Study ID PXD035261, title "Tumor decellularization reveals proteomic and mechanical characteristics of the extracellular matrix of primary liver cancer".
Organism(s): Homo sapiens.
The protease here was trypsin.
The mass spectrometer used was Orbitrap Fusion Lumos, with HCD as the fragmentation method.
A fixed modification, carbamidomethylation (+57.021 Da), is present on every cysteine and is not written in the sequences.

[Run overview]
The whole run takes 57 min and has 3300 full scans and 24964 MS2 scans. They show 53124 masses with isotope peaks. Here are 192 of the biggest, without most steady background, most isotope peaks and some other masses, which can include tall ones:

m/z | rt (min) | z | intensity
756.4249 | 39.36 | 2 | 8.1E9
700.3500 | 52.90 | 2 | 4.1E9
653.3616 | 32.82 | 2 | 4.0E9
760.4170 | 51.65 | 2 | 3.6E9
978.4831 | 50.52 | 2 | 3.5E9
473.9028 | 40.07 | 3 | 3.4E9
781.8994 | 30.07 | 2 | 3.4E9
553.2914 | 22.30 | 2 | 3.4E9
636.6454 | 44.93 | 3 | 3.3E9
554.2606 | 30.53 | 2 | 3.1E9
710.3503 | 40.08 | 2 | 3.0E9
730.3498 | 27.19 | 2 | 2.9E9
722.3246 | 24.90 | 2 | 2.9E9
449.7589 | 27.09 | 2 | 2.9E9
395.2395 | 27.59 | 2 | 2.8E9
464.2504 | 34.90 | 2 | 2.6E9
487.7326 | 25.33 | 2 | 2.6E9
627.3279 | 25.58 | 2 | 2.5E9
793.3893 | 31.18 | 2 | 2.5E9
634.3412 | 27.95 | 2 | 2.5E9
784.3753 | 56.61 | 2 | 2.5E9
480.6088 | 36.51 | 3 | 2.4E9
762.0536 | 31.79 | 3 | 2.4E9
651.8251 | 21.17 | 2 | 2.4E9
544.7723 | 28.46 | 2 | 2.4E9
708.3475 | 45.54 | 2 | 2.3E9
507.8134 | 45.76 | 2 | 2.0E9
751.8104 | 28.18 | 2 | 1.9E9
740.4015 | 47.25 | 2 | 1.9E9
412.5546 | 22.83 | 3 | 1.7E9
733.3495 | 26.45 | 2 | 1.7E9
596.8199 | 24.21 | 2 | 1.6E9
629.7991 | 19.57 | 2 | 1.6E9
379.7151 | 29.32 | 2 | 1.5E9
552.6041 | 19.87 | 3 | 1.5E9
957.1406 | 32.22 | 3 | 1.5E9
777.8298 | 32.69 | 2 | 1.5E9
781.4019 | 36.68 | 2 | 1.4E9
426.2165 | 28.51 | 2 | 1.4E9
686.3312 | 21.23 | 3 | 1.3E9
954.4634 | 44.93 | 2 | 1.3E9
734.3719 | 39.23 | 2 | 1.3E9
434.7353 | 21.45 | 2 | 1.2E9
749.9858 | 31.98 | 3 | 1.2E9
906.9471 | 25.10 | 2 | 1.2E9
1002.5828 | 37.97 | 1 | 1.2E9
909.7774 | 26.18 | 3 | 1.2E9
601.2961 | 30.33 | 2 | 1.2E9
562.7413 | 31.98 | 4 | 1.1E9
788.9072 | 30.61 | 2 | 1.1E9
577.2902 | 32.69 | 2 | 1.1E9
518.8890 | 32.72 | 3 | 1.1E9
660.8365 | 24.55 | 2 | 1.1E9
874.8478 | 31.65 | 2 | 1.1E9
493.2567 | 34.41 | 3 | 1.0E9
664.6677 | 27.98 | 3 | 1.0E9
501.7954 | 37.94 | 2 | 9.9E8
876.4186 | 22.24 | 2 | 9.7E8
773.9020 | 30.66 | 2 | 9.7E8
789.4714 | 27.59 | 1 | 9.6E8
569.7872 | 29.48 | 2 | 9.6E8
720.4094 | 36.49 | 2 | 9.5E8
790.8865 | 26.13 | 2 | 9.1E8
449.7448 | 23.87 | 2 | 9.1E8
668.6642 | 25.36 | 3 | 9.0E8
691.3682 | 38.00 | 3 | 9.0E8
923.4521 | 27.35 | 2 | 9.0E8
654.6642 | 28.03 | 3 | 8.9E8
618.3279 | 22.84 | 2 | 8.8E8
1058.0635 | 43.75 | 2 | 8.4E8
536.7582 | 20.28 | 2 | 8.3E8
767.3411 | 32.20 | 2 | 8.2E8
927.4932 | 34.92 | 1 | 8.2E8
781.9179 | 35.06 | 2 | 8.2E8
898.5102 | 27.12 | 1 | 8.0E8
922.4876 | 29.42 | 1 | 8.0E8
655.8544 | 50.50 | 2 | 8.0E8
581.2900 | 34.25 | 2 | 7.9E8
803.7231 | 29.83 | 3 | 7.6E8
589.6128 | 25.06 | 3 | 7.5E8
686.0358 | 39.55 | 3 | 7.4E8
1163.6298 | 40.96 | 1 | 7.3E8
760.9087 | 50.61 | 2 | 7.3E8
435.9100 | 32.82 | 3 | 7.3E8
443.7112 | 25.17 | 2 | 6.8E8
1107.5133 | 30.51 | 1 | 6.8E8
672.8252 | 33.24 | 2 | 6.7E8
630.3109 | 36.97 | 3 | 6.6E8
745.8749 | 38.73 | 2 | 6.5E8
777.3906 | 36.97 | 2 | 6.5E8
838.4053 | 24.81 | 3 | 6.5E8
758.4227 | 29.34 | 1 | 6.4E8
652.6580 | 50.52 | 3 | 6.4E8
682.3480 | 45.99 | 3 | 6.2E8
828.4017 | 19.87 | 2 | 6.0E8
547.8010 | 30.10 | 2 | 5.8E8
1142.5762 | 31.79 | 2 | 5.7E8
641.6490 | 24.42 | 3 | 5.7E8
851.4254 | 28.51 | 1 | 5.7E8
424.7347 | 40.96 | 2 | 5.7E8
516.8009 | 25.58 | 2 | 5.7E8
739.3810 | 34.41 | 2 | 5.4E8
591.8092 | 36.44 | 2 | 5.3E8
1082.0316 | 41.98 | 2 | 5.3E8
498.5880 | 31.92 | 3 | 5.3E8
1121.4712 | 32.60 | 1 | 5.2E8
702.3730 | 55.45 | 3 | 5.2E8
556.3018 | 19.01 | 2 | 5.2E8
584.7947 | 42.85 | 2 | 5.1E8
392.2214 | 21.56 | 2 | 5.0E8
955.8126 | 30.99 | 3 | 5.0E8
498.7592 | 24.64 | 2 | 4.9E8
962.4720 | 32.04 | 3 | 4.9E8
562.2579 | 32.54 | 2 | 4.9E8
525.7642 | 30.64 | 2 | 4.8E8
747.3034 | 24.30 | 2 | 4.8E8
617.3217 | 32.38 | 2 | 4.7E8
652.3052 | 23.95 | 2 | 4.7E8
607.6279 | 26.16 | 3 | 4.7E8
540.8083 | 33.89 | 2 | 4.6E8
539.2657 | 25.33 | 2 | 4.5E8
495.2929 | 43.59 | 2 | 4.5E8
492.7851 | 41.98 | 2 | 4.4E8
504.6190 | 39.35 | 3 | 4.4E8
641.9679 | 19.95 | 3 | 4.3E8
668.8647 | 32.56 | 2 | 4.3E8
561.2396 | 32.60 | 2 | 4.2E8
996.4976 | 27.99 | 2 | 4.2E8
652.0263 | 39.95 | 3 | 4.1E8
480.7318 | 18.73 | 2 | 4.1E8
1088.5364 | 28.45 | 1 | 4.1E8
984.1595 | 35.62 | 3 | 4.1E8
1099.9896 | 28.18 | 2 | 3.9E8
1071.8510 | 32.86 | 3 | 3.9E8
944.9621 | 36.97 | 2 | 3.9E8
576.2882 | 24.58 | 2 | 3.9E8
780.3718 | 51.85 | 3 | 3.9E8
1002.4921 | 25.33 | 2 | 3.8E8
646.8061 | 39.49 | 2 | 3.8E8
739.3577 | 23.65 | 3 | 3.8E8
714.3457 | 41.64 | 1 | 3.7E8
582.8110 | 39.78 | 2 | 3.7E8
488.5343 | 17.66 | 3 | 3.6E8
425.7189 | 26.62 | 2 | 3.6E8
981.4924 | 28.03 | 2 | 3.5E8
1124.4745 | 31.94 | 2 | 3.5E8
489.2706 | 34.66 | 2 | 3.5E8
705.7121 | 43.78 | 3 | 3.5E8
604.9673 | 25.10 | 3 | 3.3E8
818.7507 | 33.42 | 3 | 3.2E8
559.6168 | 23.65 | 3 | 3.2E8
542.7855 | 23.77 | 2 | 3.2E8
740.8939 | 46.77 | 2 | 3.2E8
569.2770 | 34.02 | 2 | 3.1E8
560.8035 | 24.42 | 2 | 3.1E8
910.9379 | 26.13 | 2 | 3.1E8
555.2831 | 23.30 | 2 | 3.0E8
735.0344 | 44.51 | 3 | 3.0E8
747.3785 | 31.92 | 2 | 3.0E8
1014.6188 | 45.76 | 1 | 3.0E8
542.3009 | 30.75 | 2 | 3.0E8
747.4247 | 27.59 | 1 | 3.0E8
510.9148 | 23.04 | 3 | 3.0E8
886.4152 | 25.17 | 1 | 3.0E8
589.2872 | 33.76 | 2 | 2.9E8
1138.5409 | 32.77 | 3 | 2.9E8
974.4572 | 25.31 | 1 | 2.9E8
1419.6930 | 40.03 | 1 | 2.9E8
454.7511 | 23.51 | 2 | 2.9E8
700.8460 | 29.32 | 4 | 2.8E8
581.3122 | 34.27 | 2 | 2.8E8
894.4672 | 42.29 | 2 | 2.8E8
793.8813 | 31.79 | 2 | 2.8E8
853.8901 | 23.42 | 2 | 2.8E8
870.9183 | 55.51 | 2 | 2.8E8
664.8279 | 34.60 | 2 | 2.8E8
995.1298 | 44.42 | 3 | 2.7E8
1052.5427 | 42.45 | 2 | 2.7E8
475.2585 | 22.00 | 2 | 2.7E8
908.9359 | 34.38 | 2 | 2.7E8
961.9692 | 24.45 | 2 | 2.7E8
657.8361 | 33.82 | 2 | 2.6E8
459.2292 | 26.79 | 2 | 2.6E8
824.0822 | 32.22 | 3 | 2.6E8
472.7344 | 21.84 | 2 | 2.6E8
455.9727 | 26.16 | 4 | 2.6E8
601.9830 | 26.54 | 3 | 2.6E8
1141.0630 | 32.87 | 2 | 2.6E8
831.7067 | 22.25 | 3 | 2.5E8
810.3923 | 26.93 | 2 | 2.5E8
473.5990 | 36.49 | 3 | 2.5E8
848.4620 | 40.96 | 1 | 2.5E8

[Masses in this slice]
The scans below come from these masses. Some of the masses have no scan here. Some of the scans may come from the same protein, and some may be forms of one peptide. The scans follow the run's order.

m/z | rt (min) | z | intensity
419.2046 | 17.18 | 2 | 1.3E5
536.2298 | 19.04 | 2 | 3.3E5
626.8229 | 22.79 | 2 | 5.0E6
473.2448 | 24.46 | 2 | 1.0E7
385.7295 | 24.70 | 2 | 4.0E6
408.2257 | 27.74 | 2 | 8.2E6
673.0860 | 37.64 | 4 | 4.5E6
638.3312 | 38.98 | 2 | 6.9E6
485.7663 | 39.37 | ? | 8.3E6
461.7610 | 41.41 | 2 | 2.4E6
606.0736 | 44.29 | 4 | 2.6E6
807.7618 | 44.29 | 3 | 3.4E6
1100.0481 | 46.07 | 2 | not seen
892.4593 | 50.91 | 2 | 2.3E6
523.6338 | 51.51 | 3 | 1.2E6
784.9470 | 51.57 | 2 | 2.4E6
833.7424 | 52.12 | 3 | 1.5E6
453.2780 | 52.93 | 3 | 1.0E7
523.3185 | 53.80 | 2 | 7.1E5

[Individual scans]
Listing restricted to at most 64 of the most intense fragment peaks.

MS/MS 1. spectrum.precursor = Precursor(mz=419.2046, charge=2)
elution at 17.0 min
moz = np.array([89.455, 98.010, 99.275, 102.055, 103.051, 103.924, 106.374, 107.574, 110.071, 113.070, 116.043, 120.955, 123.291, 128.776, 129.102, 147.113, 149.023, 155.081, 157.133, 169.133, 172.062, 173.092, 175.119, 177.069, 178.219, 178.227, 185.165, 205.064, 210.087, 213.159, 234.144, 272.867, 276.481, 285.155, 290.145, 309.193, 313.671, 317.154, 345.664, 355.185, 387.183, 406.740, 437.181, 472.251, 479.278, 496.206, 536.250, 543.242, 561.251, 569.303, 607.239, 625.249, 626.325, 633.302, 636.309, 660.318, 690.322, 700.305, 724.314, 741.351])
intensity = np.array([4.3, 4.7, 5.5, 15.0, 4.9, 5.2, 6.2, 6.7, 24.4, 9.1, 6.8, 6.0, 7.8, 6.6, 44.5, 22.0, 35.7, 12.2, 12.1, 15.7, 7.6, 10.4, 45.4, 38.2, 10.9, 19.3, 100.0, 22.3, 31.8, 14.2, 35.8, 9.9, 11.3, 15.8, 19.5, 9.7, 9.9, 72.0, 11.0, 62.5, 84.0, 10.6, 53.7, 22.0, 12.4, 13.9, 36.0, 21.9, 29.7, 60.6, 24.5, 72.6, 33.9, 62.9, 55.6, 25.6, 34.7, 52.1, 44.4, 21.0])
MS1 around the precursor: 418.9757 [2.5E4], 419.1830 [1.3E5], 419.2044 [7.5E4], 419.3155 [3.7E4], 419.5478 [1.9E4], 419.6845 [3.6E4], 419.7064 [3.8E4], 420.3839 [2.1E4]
Rank 1: LVEM[+15.9949]DSK
Chance of being right: 99%
Source protein: Superkiller complex protein 3 (SKIC3, Q6PGP7)
Identified fragments: imm(E) 102.06, y1-H2O 129.10, y1 147.11, a2 185.17, b2 213.16, y2 234.14, y4 496.21, y5-CH4SO 561.25, y5-H2O 607.24, y5 625.25, y6-CH4SO 660.32, y6 724.31
Probable second peptide in the scan: M[+15.9949]GPVM[+15.9949]DR, 2+, precursor 419.18. Ions: y1 175.12, b2 205.06, y2 290.15, y3 437.18, y4 536.25, y5 633.30, y6 690.32

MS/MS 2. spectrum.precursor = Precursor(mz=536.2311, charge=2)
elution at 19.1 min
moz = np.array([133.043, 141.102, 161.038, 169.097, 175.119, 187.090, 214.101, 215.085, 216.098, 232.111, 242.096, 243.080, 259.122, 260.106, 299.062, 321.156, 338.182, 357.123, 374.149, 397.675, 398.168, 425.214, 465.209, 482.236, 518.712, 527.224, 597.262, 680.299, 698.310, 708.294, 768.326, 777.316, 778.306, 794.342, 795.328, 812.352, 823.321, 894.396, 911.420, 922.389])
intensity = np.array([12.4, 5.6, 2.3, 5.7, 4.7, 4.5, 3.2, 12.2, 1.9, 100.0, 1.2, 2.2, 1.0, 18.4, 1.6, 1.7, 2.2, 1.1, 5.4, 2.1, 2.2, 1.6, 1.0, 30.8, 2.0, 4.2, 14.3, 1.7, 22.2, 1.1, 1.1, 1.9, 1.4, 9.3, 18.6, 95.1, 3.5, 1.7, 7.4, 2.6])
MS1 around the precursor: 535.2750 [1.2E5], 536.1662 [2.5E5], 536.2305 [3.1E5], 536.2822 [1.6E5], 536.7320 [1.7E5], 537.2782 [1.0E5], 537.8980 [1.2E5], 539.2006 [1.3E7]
Rank 1: CVNTDGSYR
Chance of being right: 99%
Source protein: Fibrillin-1 (FBN1, P35555)
Identified fragments: a1 133.04, y1 175.12, internal NT 216.10, a2 232.11, b2-H2O 242.10, b2 260.11, y2-NH3 321.16, y2 338.18, b3-NH3 357.12, b3 374.15, y7-H2O 2+ 397.68, y7-NH3 2+ 398.17, y3 425.21, y4-NH3 465.21, y4 482.24, p-H2O 2+ 527.22, y5 597.26, y6-H2O 680.30, y6 698.31, y7-H2O 794.34, y7-NH3 795.33, y7 812.35, y8-NH3 894.40, y8 911.42

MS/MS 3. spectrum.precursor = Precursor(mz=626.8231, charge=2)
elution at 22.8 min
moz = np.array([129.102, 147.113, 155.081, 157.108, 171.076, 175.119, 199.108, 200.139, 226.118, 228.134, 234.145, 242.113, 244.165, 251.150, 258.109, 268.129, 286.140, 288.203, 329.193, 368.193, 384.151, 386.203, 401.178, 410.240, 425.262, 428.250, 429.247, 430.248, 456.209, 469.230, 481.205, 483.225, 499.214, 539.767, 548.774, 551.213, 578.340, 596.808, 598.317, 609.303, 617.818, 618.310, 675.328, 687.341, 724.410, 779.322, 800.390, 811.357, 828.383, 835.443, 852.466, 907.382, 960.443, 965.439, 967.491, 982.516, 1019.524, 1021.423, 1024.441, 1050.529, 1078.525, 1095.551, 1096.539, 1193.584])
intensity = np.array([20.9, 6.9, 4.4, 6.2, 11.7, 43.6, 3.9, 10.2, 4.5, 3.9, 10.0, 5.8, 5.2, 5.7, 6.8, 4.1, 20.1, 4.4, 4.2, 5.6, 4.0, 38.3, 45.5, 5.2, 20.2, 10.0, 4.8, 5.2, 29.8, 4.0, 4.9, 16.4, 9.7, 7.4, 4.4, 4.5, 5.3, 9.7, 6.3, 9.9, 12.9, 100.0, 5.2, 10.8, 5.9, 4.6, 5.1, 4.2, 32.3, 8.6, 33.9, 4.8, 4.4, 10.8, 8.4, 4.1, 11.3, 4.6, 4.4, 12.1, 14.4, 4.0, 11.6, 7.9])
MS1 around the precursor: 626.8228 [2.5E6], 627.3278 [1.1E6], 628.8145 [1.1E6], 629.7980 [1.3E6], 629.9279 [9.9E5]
Rank 1: REDQGLEHLR
Chance of being right: 99%
Source protein: Hexokinase HKDC1 (HKDC1, Q2TB90)
Identified fragments: y1-H2O 157.11, y1 175.12, internal HL 251.15, y2 288.20, b3-NH3 384.15, b3 401.18, y3 425.26, b8 2+ 483.23, b9 2+ 539.77, y9 2+ 548.77, p-H2O 2+ 617.82, p-NH3 2+ 618.31, y6 724.41, a7 800.39, b7-NH3 811.36, b7 828.38, y7-NH3 835.44, y7 852.47, b8 965.44, y8 967.49, a9 1050.53, b9 1078.53, y9 1096.54

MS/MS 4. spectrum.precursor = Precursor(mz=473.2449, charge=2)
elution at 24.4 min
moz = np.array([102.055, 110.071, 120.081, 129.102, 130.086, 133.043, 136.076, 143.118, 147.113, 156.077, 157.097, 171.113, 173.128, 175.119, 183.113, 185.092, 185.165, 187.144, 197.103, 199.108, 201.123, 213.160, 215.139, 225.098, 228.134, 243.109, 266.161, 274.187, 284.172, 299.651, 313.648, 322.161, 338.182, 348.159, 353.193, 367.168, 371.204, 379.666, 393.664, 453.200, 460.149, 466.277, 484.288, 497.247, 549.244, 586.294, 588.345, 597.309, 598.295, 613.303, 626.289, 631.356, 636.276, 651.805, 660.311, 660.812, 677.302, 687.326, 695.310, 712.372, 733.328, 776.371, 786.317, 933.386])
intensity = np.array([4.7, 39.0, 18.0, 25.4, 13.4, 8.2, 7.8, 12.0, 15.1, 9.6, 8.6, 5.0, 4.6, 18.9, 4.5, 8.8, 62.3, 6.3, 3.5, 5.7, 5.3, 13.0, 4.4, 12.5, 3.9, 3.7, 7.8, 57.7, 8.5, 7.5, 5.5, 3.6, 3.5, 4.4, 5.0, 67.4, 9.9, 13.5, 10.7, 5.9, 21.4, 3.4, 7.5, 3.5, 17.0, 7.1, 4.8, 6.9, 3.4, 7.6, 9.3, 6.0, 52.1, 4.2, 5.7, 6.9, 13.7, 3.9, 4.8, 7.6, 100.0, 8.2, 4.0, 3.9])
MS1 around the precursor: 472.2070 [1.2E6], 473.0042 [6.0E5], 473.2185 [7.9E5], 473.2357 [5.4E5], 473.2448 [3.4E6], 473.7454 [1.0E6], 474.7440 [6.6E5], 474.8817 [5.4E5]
Rank 1: LVPSCDVR
Chance of being right: 99%
Source protein: Hexokinase HKDC1 (HKDC1, Q2TB90)
Identified fragments: imm(C(cam)) 133.04, internal PS-CO 157.10, y1 175.12, internal PS 185.09, a2 185.17, b2 213.16, y2 274.19, y6 2+ 367.17, y3-H2O 371.20, internal PSCD 460.15, y4 549.24, y5 636.28, y6 733.33

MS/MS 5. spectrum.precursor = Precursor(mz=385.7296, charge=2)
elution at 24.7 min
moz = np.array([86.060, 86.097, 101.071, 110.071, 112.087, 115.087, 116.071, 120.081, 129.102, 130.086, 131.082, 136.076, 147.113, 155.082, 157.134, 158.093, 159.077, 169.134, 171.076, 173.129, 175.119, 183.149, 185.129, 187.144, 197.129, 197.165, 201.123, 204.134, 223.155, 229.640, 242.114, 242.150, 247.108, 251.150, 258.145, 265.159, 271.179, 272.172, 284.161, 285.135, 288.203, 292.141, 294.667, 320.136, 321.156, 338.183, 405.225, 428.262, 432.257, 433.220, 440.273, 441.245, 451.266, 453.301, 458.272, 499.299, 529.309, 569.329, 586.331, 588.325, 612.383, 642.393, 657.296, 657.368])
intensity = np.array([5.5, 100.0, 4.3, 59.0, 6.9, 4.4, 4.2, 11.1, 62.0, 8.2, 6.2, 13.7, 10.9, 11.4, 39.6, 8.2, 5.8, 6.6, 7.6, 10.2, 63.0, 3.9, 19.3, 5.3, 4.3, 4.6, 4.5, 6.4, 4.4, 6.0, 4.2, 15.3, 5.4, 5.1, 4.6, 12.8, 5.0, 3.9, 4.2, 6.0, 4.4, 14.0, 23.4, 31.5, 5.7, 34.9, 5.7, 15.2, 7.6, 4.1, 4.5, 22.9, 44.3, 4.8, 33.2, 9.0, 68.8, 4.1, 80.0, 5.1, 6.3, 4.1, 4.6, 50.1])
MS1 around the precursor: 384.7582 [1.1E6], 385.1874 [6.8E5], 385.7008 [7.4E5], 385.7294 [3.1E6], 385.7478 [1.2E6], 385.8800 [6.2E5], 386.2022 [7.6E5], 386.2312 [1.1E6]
Rank 1: IAGPEKR
Chance of being right: 95%
Source protein: Nicotinate phosphoribosyltransferase (NAPRT, Q6XQN6)
Identified fragments: imm(L/I) 86.10, imm(R-NH3) 112.09, internal GP 155.08, a2 157.13, y1-NH3 158.09, y1 175.12, b2 185.13, b3 242.15, internal EK 258.15, y4 2+ 265.16, y3 432.26, y4 529.31, y5 586.33, y6 657.37

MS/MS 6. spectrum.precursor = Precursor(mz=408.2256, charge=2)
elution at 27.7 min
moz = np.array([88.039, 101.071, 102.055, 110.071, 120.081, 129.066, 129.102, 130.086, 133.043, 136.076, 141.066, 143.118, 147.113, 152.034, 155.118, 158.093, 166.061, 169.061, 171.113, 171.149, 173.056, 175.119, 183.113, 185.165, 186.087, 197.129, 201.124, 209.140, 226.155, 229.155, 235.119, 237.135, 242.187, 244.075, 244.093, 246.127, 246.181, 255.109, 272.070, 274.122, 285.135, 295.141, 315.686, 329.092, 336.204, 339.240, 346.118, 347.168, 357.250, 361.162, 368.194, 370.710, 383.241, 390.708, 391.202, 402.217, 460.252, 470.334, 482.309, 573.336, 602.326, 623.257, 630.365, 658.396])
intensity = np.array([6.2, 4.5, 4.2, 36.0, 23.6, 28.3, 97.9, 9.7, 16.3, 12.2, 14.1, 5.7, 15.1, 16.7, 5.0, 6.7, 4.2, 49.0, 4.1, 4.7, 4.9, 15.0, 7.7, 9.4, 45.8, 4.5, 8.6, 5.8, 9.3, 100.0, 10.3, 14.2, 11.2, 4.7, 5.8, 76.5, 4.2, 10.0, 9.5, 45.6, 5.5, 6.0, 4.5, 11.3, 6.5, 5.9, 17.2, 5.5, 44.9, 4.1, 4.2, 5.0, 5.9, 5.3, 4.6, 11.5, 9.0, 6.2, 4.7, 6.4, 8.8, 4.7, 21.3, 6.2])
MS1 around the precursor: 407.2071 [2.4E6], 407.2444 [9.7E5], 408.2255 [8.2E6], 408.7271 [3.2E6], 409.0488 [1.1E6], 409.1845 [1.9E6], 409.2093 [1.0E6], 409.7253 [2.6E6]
Rank 1: GQCIKPL
Chance of being right: 90%
Source protein: Fibrillin-1 (FBN1, P35555)
Identified fragments: imm(Q) 101.07, imm(C(cam)) 133.04, a2 158.09, b2-NH3 169.06, b2 186.09, y2 229.16, y5 2+ 315.69, b3-NH3 329.09, y3-H2O 339.24, b3 346.12, y3 357.25, internal CIK 402.22, y4 470.33, y5 630.37

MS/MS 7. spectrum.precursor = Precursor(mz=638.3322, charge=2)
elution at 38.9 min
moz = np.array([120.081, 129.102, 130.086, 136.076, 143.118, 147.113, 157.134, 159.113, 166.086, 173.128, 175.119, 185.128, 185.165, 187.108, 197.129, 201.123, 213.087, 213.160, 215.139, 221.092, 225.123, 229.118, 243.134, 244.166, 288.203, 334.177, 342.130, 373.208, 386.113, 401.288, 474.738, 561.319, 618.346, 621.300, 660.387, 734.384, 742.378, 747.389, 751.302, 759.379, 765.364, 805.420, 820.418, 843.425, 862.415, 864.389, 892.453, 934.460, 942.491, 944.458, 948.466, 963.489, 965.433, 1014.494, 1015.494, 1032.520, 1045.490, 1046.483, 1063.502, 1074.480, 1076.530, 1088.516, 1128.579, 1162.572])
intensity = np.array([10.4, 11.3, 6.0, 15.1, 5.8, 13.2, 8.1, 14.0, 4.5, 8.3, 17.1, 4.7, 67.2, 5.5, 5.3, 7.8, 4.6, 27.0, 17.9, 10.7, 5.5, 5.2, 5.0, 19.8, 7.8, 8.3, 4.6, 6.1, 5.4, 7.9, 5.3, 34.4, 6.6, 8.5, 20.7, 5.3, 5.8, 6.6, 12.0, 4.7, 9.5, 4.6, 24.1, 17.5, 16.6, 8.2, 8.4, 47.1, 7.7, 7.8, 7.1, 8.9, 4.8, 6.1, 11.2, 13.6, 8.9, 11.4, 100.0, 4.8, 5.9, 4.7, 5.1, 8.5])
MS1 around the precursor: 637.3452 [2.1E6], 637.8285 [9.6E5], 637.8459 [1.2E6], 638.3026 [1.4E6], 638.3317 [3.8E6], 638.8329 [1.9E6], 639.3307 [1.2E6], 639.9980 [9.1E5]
Rank 1: LVENCVCLLR
Chance of being right: 99%
Source protein: Catenin delta-1 (CTNND1, O60716)
Identified fragments: y1 175.12, a2 185.17, internal VE-CO 201.12, b2 213.16, internal VE 229.12, y2 288.20, y3 401.29, y4 561.32, y5 660.39, y6 820.42, y7 934.46, y8-H2O 1045.49, y8-NH3 1046.48, y8 1063.50, y9 1162.57

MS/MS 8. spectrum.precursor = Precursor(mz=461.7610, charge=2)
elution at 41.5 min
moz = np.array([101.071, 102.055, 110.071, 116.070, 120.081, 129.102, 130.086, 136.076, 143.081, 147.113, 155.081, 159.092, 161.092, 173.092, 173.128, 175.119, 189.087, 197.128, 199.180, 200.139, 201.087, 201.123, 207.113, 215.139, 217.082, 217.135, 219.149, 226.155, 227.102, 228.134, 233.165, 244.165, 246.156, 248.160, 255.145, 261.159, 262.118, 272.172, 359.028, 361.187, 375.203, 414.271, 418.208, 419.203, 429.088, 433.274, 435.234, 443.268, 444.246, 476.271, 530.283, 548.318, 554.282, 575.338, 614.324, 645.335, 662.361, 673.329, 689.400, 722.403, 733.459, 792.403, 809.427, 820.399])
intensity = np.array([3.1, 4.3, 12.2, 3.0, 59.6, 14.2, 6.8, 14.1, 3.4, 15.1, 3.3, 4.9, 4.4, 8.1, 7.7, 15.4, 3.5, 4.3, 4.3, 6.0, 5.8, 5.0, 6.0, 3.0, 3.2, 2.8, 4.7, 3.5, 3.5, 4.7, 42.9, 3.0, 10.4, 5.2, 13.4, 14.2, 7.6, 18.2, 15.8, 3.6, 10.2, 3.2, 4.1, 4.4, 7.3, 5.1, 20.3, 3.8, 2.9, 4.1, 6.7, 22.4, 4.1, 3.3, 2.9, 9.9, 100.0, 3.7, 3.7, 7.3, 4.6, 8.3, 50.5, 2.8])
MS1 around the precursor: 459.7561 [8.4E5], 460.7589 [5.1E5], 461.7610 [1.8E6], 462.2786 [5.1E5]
Rank 1: IFNLYPR
Chance of being right: 99%
Source protein: Dihydropyrimidinase-related protein 1 (CRMP1, Q14194) (or a close relative)
Identified fragments: imm(F) 120.08, imm(Y) 136.08, y1 175.12, internal NL-CO 200.14, internal NL 228.13, a2 233.17, y2-NH3 255.15, b2 261.16, internal FN 262.12, y2 272.17, b3 375.20, y3-NH3 418.21, y3 435.23, y4 548.32, y5-NH3 645.34, y5 662.36, y6-NH3 792.40, y6 809.43

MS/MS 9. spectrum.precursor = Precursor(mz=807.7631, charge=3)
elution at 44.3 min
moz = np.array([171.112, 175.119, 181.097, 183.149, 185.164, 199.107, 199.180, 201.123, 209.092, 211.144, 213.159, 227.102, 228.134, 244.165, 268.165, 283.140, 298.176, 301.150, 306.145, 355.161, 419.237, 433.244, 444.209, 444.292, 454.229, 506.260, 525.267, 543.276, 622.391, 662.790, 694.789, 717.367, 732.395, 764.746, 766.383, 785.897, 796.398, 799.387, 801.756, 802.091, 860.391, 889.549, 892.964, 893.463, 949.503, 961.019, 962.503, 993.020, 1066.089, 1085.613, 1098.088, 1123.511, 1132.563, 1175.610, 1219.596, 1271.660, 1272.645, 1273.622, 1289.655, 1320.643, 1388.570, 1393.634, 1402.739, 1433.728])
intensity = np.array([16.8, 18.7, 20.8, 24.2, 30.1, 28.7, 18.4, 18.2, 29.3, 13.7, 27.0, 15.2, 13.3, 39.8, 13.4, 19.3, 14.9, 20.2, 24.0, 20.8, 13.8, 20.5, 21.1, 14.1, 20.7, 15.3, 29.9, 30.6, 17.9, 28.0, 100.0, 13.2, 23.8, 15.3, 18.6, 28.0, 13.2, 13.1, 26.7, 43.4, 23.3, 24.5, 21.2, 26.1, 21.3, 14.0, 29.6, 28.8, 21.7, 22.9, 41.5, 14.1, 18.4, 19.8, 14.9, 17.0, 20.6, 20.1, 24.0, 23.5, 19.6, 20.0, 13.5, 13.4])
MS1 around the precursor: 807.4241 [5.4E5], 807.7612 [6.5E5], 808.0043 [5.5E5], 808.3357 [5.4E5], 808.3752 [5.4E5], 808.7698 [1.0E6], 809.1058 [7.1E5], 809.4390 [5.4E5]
Rank 1: EPPLSLTIHLTSPVVREEM[+15.9949]EK
Chance of being right: 90%
Source protein: Interleukin enhancer-binding factor 3 (ILF3, Q12906)
Identified fragments: a2 199.11, b2-H2O 209.09, b2 227.10, internal PLS 298.18, b3-H2O 306.15, b5-H2O 506.26, y12 2+ 717.37, y19 3+ 732.40, y20 3+ 764.75, y13 2+ 785.90, p-H2O 3+ 801.76, p-NH3 3+ 802.09, y15 2+ 892.96, y15 2+ M+1 893.46, y16 2+ 949.50, y17-CH4SO 2+ 961.02, y17 2+ 993.02, y19-CH4SO 2+ 1066.09, y19 2+ 1098.09, y9 1132.56, y10 1219.60, y11 1320.64, y12 1433.73

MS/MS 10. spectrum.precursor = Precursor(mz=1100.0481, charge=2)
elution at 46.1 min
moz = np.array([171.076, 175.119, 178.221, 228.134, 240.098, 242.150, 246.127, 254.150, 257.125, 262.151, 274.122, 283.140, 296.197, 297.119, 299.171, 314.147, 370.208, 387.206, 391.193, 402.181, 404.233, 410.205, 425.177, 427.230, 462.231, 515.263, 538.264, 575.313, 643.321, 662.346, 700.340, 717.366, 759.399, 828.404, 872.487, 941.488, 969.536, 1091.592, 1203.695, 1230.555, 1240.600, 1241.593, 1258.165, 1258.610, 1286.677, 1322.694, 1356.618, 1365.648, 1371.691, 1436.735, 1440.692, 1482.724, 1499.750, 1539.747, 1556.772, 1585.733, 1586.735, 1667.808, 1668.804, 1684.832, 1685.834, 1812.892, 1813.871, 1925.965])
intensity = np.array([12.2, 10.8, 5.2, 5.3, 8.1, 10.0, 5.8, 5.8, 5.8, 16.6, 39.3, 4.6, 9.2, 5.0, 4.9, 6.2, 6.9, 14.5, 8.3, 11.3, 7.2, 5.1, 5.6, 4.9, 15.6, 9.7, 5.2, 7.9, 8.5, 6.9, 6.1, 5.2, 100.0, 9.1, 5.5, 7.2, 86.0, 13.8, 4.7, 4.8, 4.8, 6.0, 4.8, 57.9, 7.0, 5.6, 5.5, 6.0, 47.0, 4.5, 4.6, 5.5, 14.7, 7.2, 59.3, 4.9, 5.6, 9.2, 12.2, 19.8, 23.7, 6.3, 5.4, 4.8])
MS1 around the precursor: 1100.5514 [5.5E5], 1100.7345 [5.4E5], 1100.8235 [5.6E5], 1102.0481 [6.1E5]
Rank 1: LCLQQGQLCEPLPSLAESR
Chance of being right: 99%
Source protein: Nicotinate phosphoribosyltransferase (NAPRT, Q6XQN6)
Identified fragments: y1 175.12, internal LQ 242.15, a2 246.13, internal QQ 257.13, y2 262.15, b2 274.12, internal GQL 299.17, internal QQG 314.15, internal LQQ 370.21, b3 387.21, y3 391.19, internal CLQ 402.18, internal LQQG 427.23, y4 462.23, b4 515.26, y5 575.31, b5 643.32, y6 662.35, b6 700.34, y7 759.40, b7 828.40, y8 872.49, b8 941.49, y9 969.54, b10 1230.56, y11-H2O 1240.60, y11-NH3 1241.59, y11 1258.61, y12 1371.69, b12 1440.69, y13-NH3 1482.72, y13 1499.75, y14-NH3 1539.75, y14 1556.77, y15-NH3 1667.81, y15-NH3 M+1 1668.80, y15 1684.83, y15 M+1 1685.83, y16 1812.89, y17 1925.97

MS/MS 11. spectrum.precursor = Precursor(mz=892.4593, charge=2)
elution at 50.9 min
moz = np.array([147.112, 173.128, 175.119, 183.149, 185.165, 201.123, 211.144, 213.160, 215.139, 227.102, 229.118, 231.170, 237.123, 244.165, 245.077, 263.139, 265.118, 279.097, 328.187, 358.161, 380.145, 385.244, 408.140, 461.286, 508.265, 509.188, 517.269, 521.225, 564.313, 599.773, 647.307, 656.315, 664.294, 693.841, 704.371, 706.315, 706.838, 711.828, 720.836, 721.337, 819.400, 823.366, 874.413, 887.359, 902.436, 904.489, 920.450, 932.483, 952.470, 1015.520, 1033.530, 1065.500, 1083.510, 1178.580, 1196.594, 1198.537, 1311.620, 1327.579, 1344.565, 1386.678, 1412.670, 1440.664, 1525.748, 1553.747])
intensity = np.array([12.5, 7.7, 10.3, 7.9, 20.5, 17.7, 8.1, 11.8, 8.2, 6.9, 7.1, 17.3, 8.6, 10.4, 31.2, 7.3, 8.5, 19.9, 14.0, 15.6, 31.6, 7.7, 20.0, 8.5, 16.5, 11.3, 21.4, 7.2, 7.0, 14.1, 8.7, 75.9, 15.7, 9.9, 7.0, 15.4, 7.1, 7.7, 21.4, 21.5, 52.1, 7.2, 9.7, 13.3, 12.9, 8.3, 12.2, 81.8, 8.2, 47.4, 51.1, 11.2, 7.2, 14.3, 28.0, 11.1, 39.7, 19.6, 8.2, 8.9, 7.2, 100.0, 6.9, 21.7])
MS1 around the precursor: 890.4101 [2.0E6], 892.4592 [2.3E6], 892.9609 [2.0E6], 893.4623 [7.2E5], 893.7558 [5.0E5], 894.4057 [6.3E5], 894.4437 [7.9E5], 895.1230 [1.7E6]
Rank 1: IPIHNEDITYDELVL
Chance of being right: 99%
Source protein: Protein TFG (TFG, Q92734)
Identified fragments: a2 183.15, internal DI-CO 201.12, b2 211.14, y2-H2O 213.16, internal IT 215.14, internal DI 229.12, y2 231.17, internal TY-CO 237.12, internal ED 245.08, internal TY 265.12, internal YD 279.10, internal EDI 358.16, internal TYD 380.15, internal YDE 408.14, b4 461.29, b9-H2O 2+ 508.27, internal TYDE 509.19, b9 2+ 517.27, internal YDEL 521.23, b11-H2O 2+ 647.31, b11 2+ 656.32, b6 704.37, internal PIHNED 706.32, b12-H2O 2+ 711.83, b12 2+ 720.84, b12 2+ M+1 721.34, b7 819.40, a8 904.49, b8 932.48, b9-H2O 1015.52, b9 1033.53, b10-H2O 1178.58, b10 1196.59, b11 1311.62, a12 1412.67, b12 1440.66, a13 1525.75, b13 1553.75

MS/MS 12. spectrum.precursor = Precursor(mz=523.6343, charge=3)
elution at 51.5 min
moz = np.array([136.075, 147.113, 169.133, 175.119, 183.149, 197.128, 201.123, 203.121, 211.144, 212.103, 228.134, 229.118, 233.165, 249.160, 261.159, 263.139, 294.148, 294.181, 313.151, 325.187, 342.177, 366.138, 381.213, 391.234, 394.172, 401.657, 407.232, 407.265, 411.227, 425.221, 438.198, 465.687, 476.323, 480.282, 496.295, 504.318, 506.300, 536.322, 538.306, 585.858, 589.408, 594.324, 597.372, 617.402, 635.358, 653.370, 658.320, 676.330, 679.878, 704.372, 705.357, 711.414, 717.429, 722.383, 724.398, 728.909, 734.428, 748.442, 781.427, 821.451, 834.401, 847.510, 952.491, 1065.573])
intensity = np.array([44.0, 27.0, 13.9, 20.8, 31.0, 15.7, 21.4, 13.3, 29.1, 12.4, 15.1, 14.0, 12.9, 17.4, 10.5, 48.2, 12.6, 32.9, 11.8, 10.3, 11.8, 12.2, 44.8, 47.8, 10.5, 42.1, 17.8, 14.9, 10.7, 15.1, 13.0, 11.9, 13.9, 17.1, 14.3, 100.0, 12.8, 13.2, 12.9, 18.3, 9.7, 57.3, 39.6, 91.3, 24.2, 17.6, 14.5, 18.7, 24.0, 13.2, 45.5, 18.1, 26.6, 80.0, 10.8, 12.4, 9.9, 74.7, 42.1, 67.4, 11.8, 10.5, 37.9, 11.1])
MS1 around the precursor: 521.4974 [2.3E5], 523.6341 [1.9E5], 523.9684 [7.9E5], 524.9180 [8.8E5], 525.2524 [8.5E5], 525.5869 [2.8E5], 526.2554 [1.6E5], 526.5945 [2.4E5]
Rank 1: IPPPVIMVQNVSFK
Chance of being right: 99%
Source protein: ATP-binding cassette sub-family F member 2 (ABCF2, Q9UG63)
Identified fragments: y1 147.11, internal PV-CO 169.13, a2 183.15, internal PV 197.13, b2 211.14, internal VQ 228.13, y2 294.18, internal VQN 342.18, y3 381.21, internal PPPV 391.23, internal PPVI 407.27, y7 2+ 411.23, a5 476.32, y4 480.28, b5 504.32, internal PPVIM 538.31, a6 589.41, y5 594.32, b6 617.40, internal PPPVIM 635.36, y12 2+ 679.88, y6-H2O 704.37, y6-NH3 705.36, y6 722.38, b7 748.44, y7 821.45, b8 847.51, y8 952.49, y9 1065.57

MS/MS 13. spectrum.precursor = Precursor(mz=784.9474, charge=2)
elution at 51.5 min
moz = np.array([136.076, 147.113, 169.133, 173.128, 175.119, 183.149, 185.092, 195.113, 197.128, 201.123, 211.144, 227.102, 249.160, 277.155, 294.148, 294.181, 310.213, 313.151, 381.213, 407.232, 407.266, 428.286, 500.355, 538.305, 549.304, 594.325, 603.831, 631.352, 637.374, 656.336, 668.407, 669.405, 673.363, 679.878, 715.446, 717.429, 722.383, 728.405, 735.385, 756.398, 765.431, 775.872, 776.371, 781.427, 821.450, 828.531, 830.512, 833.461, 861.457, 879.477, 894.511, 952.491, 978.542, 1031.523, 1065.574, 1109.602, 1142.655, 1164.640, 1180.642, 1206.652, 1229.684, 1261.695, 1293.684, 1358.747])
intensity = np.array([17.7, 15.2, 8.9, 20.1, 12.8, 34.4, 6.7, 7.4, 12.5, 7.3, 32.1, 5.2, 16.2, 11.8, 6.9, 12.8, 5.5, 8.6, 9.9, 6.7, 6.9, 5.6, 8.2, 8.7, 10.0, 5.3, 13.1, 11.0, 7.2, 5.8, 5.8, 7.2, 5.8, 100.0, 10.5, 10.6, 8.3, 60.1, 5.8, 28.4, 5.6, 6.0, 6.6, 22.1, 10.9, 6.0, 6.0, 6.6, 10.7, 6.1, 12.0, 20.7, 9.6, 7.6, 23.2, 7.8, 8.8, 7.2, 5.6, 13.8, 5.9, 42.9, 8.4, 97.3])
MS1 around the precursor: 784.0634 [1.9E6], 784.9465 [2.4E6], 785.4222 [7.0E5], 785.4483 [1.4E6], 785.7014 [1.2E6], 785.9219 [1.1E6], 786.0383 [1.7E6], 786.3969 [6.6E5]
Same neutral mass as scan 12, in a different charge state and at about the same time. Recurring here: scan 12's y2, y3, y5, y6, y7, y8, y9 and y12 2+.
Rank 1: IPPPVIMVQNVSFK
Chance of being right: 99%
Source protein: ATP-binding cassette sub-family F member 2 (ABCF2, Q9UG63)
Identified fragments: y1 147.11, internal PV-CO 169.13, a2 183.15, internal PP 195.11, internal PV 197.13, b2 211.14, y2-NH3 277.16, y2 294.18, internal PVI 310.21, y3 381.21, internal PPVI 407.27, internal PPVIM 538.31, y5 594.33, y11 2+ 631.35, internal PPVIMV 637.37, y12 2+ 679.88, y6 722.38, y13 2+ 728.41, y7 821.45, y8 952.49, y9 1065.57, y10 1164.64, y11 1261.70, y12 1358.75

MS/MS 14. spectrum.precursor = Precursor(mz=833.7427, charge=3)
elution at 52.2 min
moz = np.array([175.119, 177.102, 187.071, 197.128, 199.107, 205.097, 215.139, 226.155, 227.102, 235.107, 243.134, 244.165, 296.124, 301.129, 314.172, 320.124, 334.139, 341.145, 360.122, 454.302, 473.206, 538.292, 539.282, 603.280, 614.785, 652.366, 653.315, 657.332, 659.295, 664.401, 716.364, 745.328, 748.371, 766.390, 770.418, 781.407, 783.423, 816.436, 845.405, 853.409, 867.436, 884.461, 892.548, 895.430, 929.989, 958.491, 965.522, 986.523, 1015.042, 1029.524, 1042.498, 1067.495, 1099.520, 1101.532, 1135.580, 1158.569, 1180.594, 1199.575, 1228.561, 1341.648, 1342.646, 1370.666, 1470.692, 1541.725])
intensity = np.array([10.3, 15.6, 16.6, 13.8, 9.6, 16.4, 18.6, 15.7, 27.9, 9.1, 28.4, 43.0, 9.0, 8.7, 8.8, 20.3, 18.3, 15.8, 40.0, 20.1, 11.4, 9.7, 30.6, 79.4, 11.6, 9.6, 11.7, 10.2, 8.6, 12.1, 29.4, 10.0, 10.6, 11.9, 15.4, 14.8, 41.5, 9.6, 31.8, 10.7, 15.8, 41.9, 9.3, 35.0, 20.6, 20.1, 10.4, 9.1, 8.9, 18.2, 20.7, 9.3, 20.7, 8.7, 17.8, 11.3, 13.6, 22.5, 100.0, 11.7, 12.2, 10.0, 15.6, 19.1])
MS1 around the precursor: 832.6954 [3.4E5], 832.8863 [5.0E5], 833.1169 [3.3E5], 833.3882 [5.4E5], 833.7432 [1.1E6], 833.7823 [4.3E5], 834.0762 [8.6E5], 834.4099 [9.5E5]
Rank 1: IREYFGEFGEIEAIELPM[+15.9949]DPK
Chance of being right: 99%
Source protein: Heterogeneous nuclear ribonucleoprotein A/B (HNRNPAB, Q99729)
Identified fragments: internal FG-CO 177.10, internal GE 187.07, internal FG 205.10, internal EI-CO 215.14, y2-H2O 226.16, internal EI 243.13, y2 244.17, internal IEA 314.17, internal FGE 334.14, internal PM[+15.9949]D 360.12, internal LPM[+15.9949]D 473.21, y5-CH4SO 539.28, y5 603.28, b10 2+ 614.79, y6-CH4SO 652.37, y6 716.36, b6-H2O 748.37, b6 766.39, y7-CH4SO 781.41, y7 845.41, a7 867.44, b7 895.43, y8 958.49, y9 1029.52, b8 1042.50, b9 1099.52, y10 1158.57, b10 1228.56, b11 1341.65, b11 M+1 1342.65, b12 1470.69, b13 1541.73

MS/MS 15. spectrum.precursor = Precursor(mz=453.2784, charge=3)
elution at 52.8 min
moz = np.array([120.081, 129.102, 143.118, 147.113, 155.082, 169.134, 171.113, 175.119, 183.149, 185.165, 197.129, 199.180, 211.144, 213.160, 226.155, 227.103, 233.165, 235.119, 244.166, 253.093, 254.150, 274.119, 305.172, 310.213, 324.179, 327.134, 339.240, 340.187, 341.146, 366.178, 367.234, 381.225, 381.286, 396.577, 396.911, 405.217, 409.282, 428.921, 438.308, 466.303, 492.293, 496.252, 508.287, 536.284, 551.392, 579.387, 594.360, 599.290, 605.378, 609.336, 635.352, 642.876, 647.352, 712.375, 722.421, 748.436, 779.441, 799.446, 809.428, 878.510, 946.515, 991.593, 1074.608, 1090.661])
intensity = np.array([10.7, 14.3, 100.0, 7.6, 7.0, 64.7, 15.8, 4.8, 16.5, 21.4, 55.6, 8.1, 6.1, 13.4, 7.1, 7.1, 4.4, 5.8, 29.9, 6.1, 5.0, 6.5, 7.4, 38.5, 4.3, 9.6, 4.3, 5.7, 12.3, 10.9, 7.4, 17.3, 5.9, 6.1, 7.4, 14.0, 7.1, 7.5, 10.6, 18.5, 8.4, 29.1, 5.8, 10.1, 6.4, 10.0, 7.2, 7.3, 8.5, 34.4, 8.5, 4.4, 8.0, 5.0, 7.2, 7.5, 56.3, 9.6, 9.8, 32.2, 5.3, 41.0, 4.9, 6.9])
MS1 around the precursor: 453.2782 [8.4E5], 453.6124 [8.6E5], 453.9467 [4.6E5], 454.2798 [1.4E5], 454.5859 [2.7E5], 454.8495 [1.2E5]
Rank 1: GIPVLVGLLDHPK
Chance of being right: 99%
Source protein: Catenin delta-1 (CTNND1, O60716)
Identified fragments: y1-H2O 129.10, a2 143.12, y1 147.11, internal PV-CO 169.13, b2 171.11, internal IP-CO 183.15, internal VL-CO 185.17, internal PV 197.13, internal IP 211.14, internal VL 213.16, y2-H2O 226.16, internal HP 235.12, y2 244.17, internal DH 253.09, y5 2+ 305.17, internal IPV 310.21, a4 339.24, internal LDH 366.18, b4 367.23, y3 381.23, y11 3+ 396.58, y11 3+ M+1 396.91, internal PVLV 409.28, internal PVLVG 466.30, y4 496.25, a6 551.39, b6 579.39, y11 2+ 594.36, y5 609.34, y6 722.42, y7 779.44, y8 878.51, y9 991.59, y10 1090.66

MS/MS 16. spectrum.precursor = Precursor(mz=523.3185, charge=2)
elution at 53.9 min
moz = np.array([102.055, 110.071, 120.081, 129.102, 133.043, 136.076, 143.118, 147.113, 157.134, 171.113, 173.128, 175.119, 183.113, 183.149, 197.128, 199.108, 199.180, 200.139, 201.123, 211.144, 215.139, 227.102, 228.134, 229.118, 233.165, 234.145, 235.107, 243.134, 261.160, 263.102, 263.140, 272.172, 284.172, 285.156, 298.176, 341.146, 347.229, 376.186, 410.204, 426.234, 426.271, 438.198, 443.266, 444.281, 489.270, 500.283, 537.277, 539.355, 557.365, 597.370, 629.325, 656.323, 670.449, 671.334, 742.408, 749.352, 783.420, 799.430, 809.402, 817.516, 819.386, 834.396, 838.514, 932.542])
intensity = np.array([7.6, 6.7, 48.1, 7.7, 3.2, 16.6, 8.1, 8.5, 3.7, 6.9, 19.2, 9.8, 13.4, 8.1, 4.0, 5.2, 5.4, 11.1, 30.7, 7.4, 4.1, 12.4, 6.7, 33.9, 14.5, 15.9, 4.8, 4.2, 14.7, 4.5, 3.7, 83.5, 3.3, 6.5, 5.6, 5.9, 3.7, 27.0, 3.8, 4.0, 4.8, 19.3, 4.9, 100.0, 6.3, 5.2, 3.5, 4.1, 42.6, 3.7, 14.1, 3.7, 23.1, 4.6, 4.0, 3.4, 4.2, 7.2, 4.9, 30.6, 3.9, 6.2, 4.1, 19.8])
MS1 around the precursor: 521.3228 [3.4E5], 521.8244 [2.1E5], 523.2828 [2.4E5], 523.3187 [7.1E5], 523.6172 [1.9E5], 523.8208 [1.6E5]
Rank 1: LDFLIPLSK
Chance of being right: 99%
Source protein: Glutamate--cysteine ligase catalytic subunit (GCLC, P48506)
Identified fragments: imm(F) 120.08, y1-H2O 129.10, y1 147.11, internal IP-CO 183.15, a2 201.12, internal IP 211.14, b2 229.12, internal FL-CO 233.17, y2 234.15, internal DF-CO 235.11, internal FL 261.16, internal DF 263.10, internal PLS 298.18, y3 347.23, b3 376.19, y4-H2O 426.27, y4 444.28, b4 489.27, y5-H2O 539.36, y5 557.37, y6 670.45, y7 817.52, y8 932.54

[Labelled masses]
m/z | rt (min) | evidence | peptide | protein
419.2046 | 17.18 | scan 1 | LVEM[+15.9949]DSK | SKIC3
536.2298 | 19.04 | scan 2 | CVNTDGSYR | FBN1
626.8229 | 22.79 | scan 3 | REDQGLEHLR | HKDC1
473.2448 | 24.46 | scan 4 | LVPSCDVR | HKDC1
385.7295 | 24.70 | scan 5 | IAGPEKR | NAPRT
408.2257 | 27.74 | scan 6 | GQCIKPL | FBN1
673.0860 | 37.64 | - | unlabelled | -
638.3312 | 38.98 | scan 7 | LVENCVCLLR | CTNND1
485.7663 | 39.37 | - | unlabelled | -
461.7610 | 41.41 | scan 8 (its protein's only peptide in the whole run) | IFNLYPR | CRMP1 (or a close relative) (rests on one peptide)
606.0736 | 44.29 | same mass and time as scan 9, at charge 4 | EPPLSLTIHLTSPVVREEM[+15.9949]EK | ILF3
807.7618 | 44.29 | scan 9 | EPPLSLTIHLTSPVVREEM[+15.9949]EK | ILF3
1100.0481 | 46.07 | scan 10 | LCLQQGQLCEPLPSLAESR | NAPRT
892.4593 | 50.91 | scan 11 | IPIHNEDITYDELVL | TFG
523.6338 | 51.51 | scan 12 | IPPPVIMVQNVSFK | ABCF2
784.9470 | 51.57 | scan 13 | IPPPVIMVQNVSFK | ABCF2
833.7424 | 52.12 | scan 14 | IREYFGEFGEIEAIELPM[+15.9949]DPK | HNRNPAB
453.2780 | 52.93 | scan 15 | GIPVLVGLLDHPK | CTNND1
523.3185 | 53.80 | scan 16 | LDFLIPLSK | GCLC

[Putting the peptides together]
- Scans 2 and 6: 2 peptides of Fibrillin-1 (FBN1, P35555). These scans cover residues 628-636 and 668-674 of its 2871 residues.
- Scans 3 and 4: 2 peptides of Hexokinase HKDC1 (HKDC1, Q2TB90). These scans cover residues 434-441 and 845-854 of its 917 residues.
- Scans 5 and 10: 2 peptides of Nicotinate phosphoribosyltransferase (NAPRT, Q6XQN6). These scans cover residues 158-164 and 476-494 of its 538 residues.
- Scans 7 and 15: 2 peptides of Catenin delta-1 (CTNND1, O60716). These scans cover residues 409-421 and 575-584 of its 968 residues.